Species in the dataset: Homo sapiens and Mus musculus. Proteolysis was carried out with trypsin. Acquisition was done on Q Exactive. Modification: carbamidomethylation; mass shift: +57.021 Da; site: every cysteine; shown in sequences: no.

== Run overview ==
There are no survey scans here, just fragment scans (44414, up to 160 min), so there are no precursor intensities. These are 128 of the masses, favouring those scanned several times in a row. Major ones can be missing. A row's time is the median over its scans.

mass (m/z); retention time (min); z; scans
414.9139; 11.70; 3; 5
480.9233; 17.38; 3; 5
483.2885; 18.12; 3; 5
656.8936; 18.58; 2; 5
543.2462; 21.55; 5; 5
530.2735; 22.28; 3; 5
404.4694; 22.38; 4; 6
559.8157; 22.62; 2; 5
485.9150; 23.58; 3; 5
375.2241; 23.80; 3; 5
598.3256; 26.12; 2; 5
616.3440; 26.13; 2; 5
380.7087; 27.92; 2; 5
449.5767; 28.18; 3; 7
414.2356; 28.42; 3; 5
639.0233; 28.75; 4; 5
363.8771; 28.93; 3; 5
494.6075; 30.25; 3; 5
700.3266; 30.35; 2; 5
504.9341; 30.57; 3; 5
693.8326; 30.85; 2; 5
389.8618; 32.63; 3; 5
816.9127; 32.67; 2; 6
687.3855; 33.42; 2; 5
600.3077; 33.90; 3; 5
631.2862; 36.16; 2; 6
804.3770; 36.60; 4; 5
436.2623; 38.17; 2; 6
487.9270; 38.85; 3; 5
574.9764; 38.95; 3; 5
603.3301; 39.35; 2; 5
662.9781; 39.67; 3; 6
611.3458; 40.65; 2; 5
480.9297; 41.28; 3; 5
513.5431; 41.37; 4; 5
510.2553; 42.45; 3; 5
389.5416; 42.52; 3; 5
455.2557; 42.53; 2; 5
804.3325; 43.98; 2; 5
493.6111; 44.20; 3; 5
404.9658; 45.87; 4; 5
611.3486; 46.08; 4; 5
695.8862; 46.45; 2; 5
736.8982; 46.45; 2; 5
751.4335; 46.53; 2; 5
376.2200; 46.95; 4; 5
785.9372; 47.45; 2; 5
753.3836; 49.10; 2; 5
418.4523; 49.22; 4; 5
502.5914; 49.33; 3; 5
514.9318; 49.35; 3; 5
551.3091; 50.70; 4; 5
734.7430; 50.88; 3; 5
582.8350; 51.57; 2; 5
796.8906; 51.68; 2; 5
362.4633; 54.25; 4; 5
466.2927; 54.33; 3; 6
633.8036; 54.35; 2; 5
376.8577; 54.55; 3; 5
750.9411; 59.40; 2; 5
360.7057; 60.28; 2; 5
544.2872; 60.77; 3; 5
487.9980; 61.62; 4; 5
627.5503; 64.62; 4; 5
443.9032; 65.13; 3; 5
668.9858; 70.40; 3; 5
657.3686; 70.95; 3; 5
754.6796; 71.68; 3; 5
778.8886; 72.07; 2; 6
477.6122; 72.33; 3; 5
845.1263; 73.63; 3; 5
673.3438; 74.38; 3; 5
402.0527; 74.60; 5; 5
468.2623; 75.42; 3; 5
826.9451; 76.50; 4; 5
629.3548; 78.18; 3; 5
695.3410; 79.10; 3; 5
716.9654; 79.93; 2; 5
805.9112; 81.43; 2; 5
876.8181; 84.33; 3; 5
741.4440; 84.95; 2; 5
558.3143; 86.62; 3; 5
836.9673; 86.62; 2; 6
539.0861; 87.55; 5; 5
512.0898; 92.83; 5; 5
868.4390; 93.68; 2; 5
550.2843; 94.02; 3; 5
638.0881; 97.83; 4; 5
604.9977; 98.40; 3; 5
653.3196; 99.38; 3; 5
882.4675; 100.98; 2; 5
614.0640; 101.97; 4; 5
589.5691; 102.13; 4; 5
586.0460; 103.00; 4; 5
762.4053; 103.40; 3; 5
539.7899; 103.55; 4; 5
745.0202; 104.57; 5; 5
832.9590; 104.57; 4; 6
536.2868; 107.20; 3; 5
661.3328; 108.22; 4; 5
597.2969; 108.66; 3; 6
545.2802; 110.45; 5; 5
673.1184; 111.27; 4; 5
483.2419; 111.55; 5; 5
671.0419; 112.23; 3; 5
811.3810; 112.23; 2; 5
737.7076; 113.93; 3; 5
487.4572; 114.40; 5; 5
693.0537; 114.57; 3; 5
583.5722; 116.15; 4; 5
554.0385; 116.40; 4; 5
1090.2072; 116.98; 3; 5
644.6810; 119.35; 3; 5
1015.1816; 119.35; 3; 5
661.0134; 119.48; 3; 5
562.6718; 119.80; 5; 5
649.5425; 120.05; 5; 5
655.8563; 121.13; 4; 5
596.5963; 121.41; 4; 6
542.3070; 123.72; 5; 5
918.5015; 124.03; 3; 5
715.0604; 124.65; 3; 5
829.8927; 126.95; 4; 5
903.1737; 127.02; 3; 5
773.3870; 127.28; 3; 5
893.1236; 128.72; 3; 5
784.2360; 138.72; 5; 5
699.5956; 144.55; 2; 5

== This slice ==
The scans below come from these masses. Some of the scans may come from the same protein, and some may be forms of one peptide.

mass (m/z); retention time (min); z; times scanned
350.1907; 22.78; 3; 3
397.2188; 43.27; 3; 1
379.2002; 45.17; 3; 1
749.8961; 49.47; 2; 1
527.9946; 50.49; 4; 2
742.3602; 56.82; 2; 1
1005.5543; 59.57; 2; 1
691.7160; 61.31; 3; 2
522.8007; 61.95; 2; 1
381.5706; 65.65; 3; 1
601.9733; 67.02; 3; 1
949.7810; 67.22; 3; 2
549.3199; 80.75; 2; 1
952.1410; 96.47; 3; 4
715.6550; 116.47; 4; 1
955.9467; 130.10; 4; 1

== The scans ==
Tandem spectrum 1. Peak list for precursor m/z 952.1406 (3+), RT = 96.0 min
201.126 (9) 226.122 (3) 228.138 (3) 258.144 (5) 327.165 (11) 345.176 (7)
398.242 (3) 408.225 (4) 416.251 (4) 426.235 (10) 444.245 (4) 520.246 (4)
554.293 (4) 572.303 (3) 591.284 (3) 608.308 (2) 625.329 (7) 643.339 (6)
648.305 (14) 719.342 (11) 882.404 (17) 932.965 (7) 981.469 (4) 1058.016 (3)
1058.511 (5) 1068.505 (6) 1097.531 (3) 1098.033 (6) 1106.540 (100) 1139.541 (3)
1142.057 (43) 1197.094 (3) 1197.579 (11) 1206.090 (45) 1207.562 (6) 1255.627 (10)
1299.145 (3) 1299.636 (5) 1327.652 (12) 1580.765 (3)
Proposed peptide: SLGSVQAPSYGARPVSSAASVYAGAGGSGSR
Posterior probability: 0.99
Protein: Keratin, type I cytoskeletal 18 (KRT18, P05783) (or a close relative)
Ions assigned: y6 = 520.246, y7 = 591.284, y8 = 648.305, y9 = 719.342, y10 = 882.404, y11 = 981.469, y12 = 1068.505, y13 = 1139.541, y18 = 1580.765, y21^2+ = 932.965, y23^2+ = 1058.016, y24^2+ = 1106.540, y25^2+ = 1142.057, y26^2+ = 1206.090, y27^2+ = 1255.627, y28^2+ = 1299.145, y29^2+ = 1327.652, b3 = 258.144, b4 = 345.176, b5 = 444.245, b6 = 572.303, b7 = 643.339, y24-18^2+ = 1097.531, y24-17^2+ = 1098.033, y26-17^2+ = 1197.579, b4-18 = 327.165, b5-18 = 426.235, b6-18 = 554.293, b7-18 = 625.329, a5 = 416.251, y23^2+ iso1 = 1058.511, y28^2+ iso1 = 1299.636

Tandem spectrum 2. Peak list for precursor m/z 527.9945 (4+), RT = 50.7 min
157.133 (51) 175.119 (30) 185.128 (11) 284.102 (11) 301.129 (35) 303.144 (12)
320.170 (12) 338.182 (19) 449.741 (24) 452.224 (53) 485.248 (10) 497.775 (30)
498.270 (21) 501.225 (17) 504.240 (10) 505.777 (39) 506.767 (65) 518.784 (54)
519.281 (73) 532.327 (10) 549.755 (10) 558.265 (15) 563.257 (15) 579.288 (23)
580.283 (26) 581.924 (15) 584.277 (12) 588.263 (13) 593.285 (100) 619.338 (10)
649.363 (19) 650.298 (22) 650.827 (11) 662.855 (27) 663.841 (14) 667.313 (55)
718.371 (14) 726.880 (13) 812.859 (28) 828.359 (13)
Proposed peptide: ALYHTEERGQPCSQNYR
Posterior probability: 0.99
Protein: Inorganic pyrophosphatase 2, mitochondrial (PPA2, Q9H2U2)
Ions assigned: y1 = 175.119, y2 = 338.182, y3 = 452.224, y4 = 580.283, y5 = 667.313, y13^2+ = 812.859, b2 = 185.128, b4 = 485.248, b10^2+ = 593.285, y2-18 = 320.170, y4-17 = 563.257, b10-18^2+ = 584.277, a2 = 157.133, int(YH) = 301.129

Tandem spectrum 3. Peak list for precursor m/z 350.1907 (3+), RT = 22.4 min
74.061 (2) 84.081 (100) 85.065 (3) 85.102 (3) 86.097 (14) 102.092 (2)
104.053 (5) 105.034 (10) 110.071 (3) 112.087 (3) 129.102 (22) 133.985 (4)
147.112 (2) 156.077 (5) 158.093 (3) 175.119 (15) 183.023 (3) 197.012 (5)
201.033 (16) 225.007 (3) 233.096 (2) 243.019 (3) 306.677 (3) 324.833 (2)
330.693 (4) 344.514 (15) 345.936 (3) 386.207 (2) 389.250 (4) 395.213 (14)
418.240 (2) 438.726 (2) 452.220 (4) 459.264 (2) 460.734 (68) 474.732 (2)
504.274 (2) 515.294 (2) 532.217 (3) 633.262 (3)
Proposed peptide: KMERDTIR
Posterior probability: 0.99
Protein: Large ribosomal subunit protein mL40 (MRPL40, Q9NQ50)
Ions assigned: y1 = 175.119, y3 = 389.250, y4 = 504.274, y5^2+ = 330.693, y6^2+ = 395.213, y7^2+ = 460.734, y1-17 = 158.093, y6-18^2+ = 386.207, y7-17^2+ = 452.220, prec-17^3+ = 344.514, int(MERD) = 532.217, T immonium = 74.061, K-17 immonium = 84.081, L/I immonium = 86.097, M immonium = 104.053, R-17 immonium = 112.087

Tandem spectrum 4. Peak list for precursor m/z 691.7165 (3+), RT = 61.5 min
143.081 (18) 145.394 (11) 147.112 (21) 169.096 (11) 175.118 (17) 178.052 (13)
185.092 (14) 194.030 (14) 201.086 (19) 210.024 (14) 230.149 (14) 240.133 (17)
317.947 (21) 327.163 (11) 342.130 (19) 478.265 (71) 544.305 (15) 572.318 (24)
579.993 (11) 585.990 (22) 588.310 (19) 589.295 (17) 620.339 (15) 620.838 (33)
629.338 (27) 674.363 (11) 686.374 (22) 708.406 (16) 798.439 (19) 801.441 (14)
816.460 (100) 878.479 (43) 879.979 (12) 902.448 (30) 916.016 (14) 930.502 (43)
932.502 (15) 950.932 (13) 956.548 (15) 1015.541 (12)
Proposed peptide: AATTKADKDIKNPIQPSFK
Posterior probability: 0.90
Protein: Mitochondrial nucleoid-associated protein 1 (MTNAP1, Q9BSJ5)
Ions assigned: y1 = 147.112, y4 = 478.265, y7 = 816.460, y8 = 930.502, b2 = 143.081, b6 = 544.305, b9 = 902.448, b10 = 1015.541, b11^2+ = 572.318, b12^2+ = 629.338, b15^2+ = 798.439, y5-18 = 588.310, y5-17 = 589.295, b4-18 = 327.163, b12-18^2+ = 620.339, int(PS) = 185.092, int(TK) = 230.149

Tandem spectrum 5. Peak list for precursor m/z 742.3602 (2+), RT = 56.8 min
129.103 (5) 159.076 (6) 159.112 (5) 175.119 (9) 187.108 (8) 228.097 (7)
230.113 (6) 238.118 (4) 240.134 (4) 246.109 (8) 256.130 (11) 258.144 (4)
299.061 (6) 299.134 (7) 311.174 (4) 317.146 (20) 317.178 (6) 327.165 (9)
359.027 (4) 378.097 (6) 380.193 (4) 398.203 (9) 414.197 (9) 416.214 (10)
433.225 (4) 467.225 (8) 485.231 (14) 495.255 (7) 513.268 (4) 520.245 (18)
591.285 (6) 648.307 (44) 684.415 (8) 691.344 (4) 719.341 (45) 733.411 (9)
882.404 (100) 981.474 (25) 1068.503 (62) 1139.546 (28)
Relative to scan 1, this peptide measures about 1370.69 Da lighter. Recurring here: scan 1's y6, y7, y8, y9, y10, y11, y12 and y13.
Proposed peptide: VSSAASVYAGAGGSGSR
Posterior probability: 0.99
Protein: Keratin, type I cytoskeletal 18 (KRT18, P05783) (or a close relative)
Ions assigned: y1 = 175.119, y6 = 520.245, y7 = 591.285, y8 = 648.307, y9 = 719.341, y10 = 882.404, y11 = 981.474, y12 = 1068.503, y13 = 1139.546, b2 = 187.108, b5 = 416.214, b3-18 = 256.130, b4-18 = 327.165, b5-18 = 398.203, b6-18 = 485.231, a2 = 159.112, int(SA) = 159.076, int(SSA-18) = 228.097, int(SAA) = 230.113, int(ASV-18) = 240.134, int(SSA) = 246.109, int(ASV) = 258.144, int(SSAA) = 317.146

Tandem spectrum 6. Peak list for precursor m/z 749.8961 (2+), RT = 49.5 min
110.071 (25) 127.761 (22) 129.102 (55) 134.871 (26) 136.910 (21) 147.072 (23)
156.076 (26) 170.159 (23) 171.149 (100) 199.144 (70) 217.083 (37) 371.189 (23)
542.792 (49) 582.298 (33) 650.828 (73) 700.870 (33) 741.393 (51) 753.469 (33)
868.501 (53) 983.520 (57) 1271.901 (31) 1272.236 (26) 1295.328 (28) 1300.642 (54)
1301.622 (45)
Proposed peptide: VVSETN(+0.98)DTKVLRH
Posterior probability: 0.99
Protein: Keratin, type I cytoskeletal 18 (KRT18, P05783) (or a close relative)
Ions assigned: y1 = 156.076, y6 = 753.469, y7 = 868.501, y8 = 983.520, y9^2+ = 542.792, y11 = 1300.642, y11^2+ = 650.828, b2 = 199.144, a2 = 171.149, prec-17^2+ = 741.393, int(SE) = 217.083, H immonium = 110.071

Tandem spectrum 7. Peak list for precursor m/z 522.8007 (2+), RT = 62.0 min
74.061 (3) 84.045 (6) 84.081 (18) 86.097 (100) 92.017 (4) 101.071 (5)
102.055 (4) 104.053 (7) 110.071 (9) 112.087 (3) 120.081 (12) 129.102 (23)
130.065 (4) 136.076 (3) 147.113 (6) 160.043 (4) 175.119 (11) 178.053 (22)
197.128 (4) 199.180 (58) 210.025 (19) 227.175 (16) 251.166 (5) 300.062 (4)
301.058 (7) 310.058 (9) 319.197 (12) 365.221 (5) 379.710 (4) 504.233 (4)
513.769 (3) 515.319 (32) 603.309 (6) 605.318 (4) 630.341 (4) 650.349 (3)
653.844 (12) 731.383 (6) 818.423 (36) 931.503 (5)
Proposed peptide: LLSTDPVTAK
Posterior probability: 0.99
Protein: AP-2 complex subunit beta (AP2B1, P63010)
Ions assigned: y1 = 147.113, y3 = 319.197, y5 = 515.319, y6 = 630.341, y7 = 731.383, y8 = 818.423, y9 = 931.503, b2 = 227.175, y1-18 = 129.102, a2 = 199.180, int(PV) = 197.128, T immonium = 74.061, K-17 immonium = 84.081, L/I immonium = 86.097

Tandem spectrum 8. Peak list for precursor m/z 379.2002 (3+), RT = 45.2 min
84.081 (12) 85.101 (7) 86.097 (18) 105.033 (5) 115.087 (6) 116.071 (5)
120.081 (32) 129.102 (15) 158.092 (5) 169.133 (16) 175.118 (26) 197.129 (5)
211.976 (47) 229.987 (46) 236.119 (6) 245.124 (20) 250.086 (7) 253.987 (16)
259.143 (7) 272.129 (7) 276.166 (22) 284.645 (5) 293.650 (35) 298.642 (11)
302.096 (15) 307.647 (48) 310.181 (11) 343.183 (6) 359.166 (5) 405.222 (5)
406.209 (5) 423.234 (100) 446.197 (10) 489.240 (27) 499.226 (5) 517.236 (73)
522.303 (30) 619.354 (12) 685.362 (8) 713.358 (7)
Proposed peptide: SDRSAPVFTR
Posterior probability: 0.99
Protein: Malonate--CoA ligase ACSF3, mitochondrial (ACSF3, Q4G176)
Ions assigned: y1 = 175.118, y2 = 276.166, y3 = 423.234, y4 = 522.303, y5 = 619.354, y5^2+ = 310.181, b3 = 359.166, b4 = 446.197, b5 = 517.236, b6^2+ = 307.647, b7 = 713.358, y1-17 = 158.092, y2-17 = 259.143, y3-18 = 405.222, y3-17 = 406.209, b5-18 = 499.226, b6-18^2+ = 298.642, a5 = 489.240, a7 = 685.362, int(PV-28) = 169.133, int(PV) = 197.129, F immonium = 120.081

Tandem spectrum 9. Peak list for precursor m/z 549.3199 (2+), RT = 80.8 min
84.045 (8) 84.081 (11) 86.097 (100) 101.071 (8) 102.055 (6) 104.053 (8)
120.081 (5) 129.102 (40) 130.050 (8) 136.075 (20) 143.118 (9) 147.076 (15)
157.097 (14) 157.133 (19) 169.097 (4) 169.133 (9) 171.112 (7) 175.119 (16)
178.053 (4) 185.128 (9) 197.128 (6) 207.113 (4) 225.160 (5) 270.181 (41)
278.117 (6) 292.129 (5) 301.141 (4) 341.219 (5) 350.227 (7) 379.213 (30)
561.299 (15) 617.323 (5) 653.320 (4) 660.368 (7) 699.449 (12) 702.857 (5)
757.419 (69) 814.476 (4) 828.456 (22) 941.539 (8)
Proposed peptide: GVIAPVGESLR
Posterior probability: 0.99
Protein: DnaJ homolog subfamily C member 15 (DNAJC15, Q9Y5T4)
Ions assigned: y1 = 175.119, y5 = 561.299, y6 = 660.368, y7 = 757.419, y7^2+ = 379.213, y8 = 828.456, y9 = 941.539, b2 = 157.097, b3 = 270.181, b4 = 341.219, a2 = 129.102, int(IA-28) = 157.133, int(AP) = 169.097, int(PV-28) = 169.133, int(IA) = 185.128, int(PV) = 197.128, E-18 immonium = 84.045, L/I immonium = 86.097, E immonium = 102.055

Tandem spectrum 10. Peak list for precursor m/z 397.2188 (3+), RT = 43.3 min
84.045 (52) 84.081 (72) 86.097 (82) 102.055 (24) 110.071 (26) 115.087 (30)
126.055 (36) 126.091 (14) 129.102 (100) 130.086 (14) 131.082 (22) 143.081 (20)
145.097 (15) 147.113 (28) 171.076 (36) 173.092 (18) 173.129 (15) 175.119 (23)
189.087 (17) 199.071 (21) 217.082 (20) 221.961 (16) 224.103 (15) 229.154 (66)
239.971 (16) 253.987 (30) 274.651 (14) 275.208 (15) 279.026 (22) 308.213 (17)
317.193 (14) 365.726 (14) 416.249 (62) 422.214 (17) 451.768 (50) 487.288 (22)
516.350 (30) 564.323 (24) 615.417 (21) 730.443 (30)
Proposed peptide: ESAATDVLQKK
Posterior probability: 0.99
Protein: DnaJ homolog subfamily C member 11 (DNAJC11, Q9NVH1)
Ions assigned: y1 = 147.113, y2 = 275.208, y4 = 516.350, y5 = 615.417, y5^2+ = 308.213, y6 = 730.443, y6^2+ = 365.726, y7^2+ = 416.249, y8^2+ = 451.768, y9^2+ = 487.288, b2 = 217.082, y1-18 = 129.102, y1-17 = 130.086, b2-18 = 199.071, a1 = 102.055, a2 = 189.087, E-18 immonium = 84.045, K-17 immonium = 84.081, L/I immonium = 86.097

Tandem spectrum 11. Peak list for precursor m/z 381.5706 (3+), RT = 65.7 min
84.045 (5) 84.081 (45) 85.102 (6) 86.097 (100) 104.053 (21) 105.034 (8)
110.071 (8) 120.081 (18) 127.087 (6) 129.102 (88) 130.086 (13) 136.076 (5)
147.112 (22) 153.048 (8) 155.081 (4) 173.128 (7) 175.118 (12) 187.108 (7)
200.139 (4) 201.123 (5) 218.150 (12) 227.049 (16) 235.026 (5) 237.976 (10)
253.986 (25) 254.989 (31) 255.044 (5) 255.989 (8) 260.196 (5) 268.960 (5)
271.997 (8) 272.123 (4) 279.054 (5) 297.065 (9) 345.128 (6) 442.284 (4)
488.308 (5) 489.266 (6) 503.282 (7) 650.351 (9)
Proposed peptide: MKGPIKDLIK
Posterior probability: 0.90
Protein: Mitochondrial nucleoid-associated protein 1 (MTNAP1, Q9BSJ5)
Ions assigned: y1 = 147.112, y2 = 260.196, y4 = 488.308, y8^2+ = 442.284, y1-18 = 129.102, y1-17 = 130.086, K-17 immonium = 84.081, L/I immonium = 86.097, M immonium = 104.053

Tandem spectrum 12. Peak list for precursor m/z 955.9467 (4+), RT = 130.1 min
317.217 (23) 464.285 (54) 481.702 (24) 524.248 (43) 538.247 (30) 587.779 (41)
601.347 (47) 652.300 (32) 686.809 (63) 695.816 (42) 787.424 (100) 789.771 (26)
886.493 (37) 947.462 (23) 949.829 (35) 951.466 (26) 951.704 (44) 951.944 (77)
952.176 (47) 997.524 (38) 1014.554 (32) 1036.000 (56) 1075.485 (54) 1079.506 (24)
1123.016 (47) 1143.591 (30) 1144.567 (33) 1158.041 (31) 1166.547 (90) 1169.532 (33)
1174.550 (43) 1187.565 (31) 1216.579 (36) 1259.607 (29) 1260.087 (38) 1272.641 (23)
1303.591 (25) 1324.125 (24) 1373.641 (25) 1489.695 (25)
Proposed peptide: CTQEEARSLVESVSSSPNKESNEEEQVWHFLGK
Posterior probability: 0.99
Protein: Inorganic pyrophosphatase 2, mitochondrial (PPA2, Q9H2U2)
Ions assigned: y3 = 317.217, y4 = 464.285, y5 = 601.347, y6 = 787.424, y7 = 886.493, y8 = 1014.554, y9 = 1143.591, y10 = 1272.641, y17^2+ = 1036.000, y18^2+ = 1079.506, y19^2+ = 1123.016, y20^2+ = 1166.547, y22^2+ = 1259.607, y23^2+ = 1324.125, y24^2+ = 1373.641, b8^2+ = 481.702, b9 = 1075.485, b9^2+ = 538.247, b10 = 1174.550, b10^2+ = 587.779, b11 = 1303.591, b11^2+ = 652.300, b12^2+ = 695.816, b13 = 1489.695, y8-17 = 997.524, y20-17^2+ = 1158.041, b12-18^2+ = 686.809, prec-17^4+ = 951.704

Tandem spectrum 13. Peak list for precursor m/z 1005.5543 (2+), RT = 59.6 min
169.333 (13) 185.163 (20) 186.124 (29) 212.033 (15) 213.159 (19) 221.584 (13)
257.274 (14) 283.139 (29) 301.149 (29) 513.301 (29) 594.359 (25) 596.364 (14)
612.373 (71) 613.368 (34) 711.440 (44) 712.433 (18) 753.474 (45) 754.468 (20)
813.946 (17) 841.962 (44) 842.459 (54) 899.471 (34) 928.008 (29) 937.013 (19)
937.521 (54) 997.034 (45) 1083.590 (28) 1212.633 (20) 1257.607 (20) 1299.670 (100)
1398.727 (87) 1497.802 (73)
Proposed peptide: IVDGKVVSETNDTKVLRH
Posterior probability: 0.99
Protein: Keratin, type I cytoskeletal 18 (KRT18, P05783) (or a close relative)
Ions assigned: y6 = 753.474, y9 = 1083.590, y10 = 1212.633, y11 = 1299.670, y12 = 1398.727, y13 = 1497.802, y15^2+ = 841.962, y16^2+ = 899.471, b2 = 213.159, b5 = 513.301, b6 = 612.373, b7 = 711.440, b17^2+ = 928.008, b6-18 = 594.359, a2 = 185.163, prec-17^2+ = 997.034, int(GK) = 186.124, int(DGK) = 301.149, y15^2+ iso1 = 842.459

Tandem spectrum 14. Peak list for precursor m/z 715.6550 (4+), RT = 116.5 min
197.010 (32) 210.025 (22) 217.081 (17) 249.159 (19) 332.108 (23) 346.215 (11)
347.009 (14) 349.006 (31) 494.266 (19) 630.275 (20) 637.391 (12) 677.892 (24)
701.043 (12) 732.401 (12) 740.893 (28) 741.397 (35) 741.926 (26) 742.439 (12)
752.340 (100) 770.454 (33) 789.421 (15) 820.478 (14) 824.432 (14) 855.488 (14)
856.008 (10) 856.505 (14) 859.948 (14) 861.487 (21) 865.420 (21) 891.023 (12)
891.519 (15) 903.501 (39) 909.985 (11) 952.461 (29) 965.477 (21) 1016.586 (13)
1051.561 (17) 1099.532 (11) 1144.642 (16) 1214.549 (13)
Proposed peptide: LGREKPAYYALEGSVAIAGAVIRWLR
Posterior probability: 0.60
Protein: Glycerol kinase 2 (GK2, Q14410), if the peptide is right
Ions assigned: y16^2+ = 856.008, y17^2+ = 891.519, b17^2+ = 909.985, y16^2+ iso1 = 856.505

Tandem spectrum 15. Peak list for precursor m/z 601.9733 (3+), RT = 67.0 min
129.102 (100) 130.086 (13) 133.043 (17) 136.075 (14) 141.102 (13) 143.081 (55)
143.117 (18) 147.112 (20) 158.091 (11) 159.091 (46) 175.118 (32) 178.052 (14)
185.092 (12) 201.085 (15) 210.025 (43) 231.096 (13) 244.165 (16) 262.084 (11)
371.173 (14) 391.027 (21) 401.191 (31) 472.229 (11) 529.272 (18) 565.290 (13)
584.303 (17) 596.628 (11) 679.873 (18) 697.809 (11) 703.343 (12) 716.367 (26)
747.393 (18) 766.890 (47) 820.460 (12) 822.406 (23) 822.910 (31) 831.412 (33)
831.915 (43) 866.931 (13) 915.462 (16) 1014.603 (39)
Proposed peptide: AAETCQEPKEFRLPK
Posterior probability: 0.99
Protein: NADH dehydrogenase [ubiquinone] 1 alpha subcomplex assembly factor 4 (NDUFAF4, Q9P032)
Ions assigned: y1 = 147.112, y2 = 244.165, y8 = 1014.603, y11^2+ = 716.367, y12^2+ = 766.890, y13^2+ = 831.412, y14^2+ = 866.931, b2 = 143.081, y1-18 = 129.102, y1-17 = 130.086, y13-18^2+ = 822.406, y13-17^2+ = 822.910, C(cam) immonium = 133.043, y13^2+ iso1 = 831.915

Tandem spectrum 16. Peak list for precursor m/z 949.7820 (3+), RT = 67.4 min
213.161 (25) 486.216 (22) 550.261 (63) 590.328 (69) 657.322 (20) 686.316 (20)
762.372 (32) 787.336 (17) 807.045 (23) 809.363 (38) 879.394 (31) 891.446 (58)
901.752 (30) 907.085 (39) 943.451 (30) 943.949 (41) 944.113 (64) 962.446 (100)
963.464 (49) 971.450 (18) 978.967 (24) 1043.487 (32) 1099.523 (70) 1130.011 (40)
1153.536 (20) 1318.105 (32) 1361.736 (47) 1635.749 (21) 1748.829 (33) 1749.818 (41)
Proposed peptide: IVSENPQREACSYTIHAEGDERGTK
Posterior probability: 0.90
Protein: Malonate--CoA ligase ACSF3, mitochondrial (ACSF3, Q4G176)
Ions assigned: y5 = 590.328, y7 = 762.372, y9 = 962.446, y10 = 1099.523, y10^2+ = 550.261, y12^2+ = 657.322, y23^2+ = 1318.105, b2 = 213.161, b12^2+ = 686.316, b14 = 1635.749, b15 = 1748.829, b16^2+ = 943.451, b17^2+ = 978.967, b18^2+ = 1043.487, b14-18^2+ = 809.363, prec-17^3+ = 944.113, b16^2+ iso1 = 943.949, b15 iso1 = 1749.818

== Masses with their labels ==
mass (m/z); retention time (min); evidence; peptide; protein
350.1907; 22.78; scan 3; KMERDTIR; MRPL40
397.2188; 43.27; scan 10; ESAATDVLQKK; DNAJC11
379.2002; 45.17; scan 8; SDRSAPVFTR; ACSF3
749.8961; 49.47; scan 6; VVSETN(+0.98)DTKVLRH; KRT18 (or a close relative)
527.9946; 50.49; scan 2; ALYHTEERGQPCSQNYR; PPA2
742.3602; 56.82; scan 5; VSSAASVYAGAGGSGSR; KRT18 (or a close relative)
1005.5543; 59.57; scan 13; IVDGKVVSETNDTKVLRH; KRT18 (or a close relative)
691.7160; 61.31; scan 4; AATTKADKDIKNPIQPSFK; MTNAP1
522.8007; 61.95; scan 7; LLSTDPVTAK; AP2B1
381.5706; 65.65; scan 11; MKGPIKDLIK; MTNAP1
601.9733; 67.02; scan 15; AAETCQEPKEFRLPK; NDUFAF4
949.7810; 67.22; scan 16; IVSENPQREACSYTIHAEGDERGTK; ACSF3
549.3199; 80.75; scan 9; GVIAPVGESLR; DNAJC15
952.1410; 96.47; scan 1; SLGSVQAPSYGARPVSSAASVYAGAGGSGSR; KRT18 (or a close relative)
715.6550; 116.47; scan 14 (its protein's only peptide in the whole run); LGREKPAYYALEGSVAIAGAVIRWLR (uncertain); GK2, if the peptide is right (rests on one peptide)
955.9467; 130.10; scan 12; CTQEEARSLVESVSSSPNKESNEEEQVWHFLGK; PPA2

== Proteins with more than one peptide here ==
- Scans 1, 5, 6 and 13: 4 peptides of Keratin, type I cytoskeletal 18 (KRT18, P05783). These scans cover residues 15-45 and 413-430 of its 430 residues.
- Scans 2 and 12: 2 peptides of Inorganic pyrophosphatase 2, mitochondrial (PPA2, Q9H2U2). These scans cover residues 33-49 and 302-334 of its 334 residues.
- Scans 4 and 11: 2 peptides of Mitochondrial nucleoid-associated protein 1 (MTNAP1, Q9BSJ5). These scans cover residues 55-64 and 103-121 of its 609 residues.
- Scans 8 and 16: 2 peptides of Malonate--CoA ligase ACSF3, mitochondrial (ACSF3, Q4G176). These scans cover residues 40-49 and 389-413 of its 576 residues.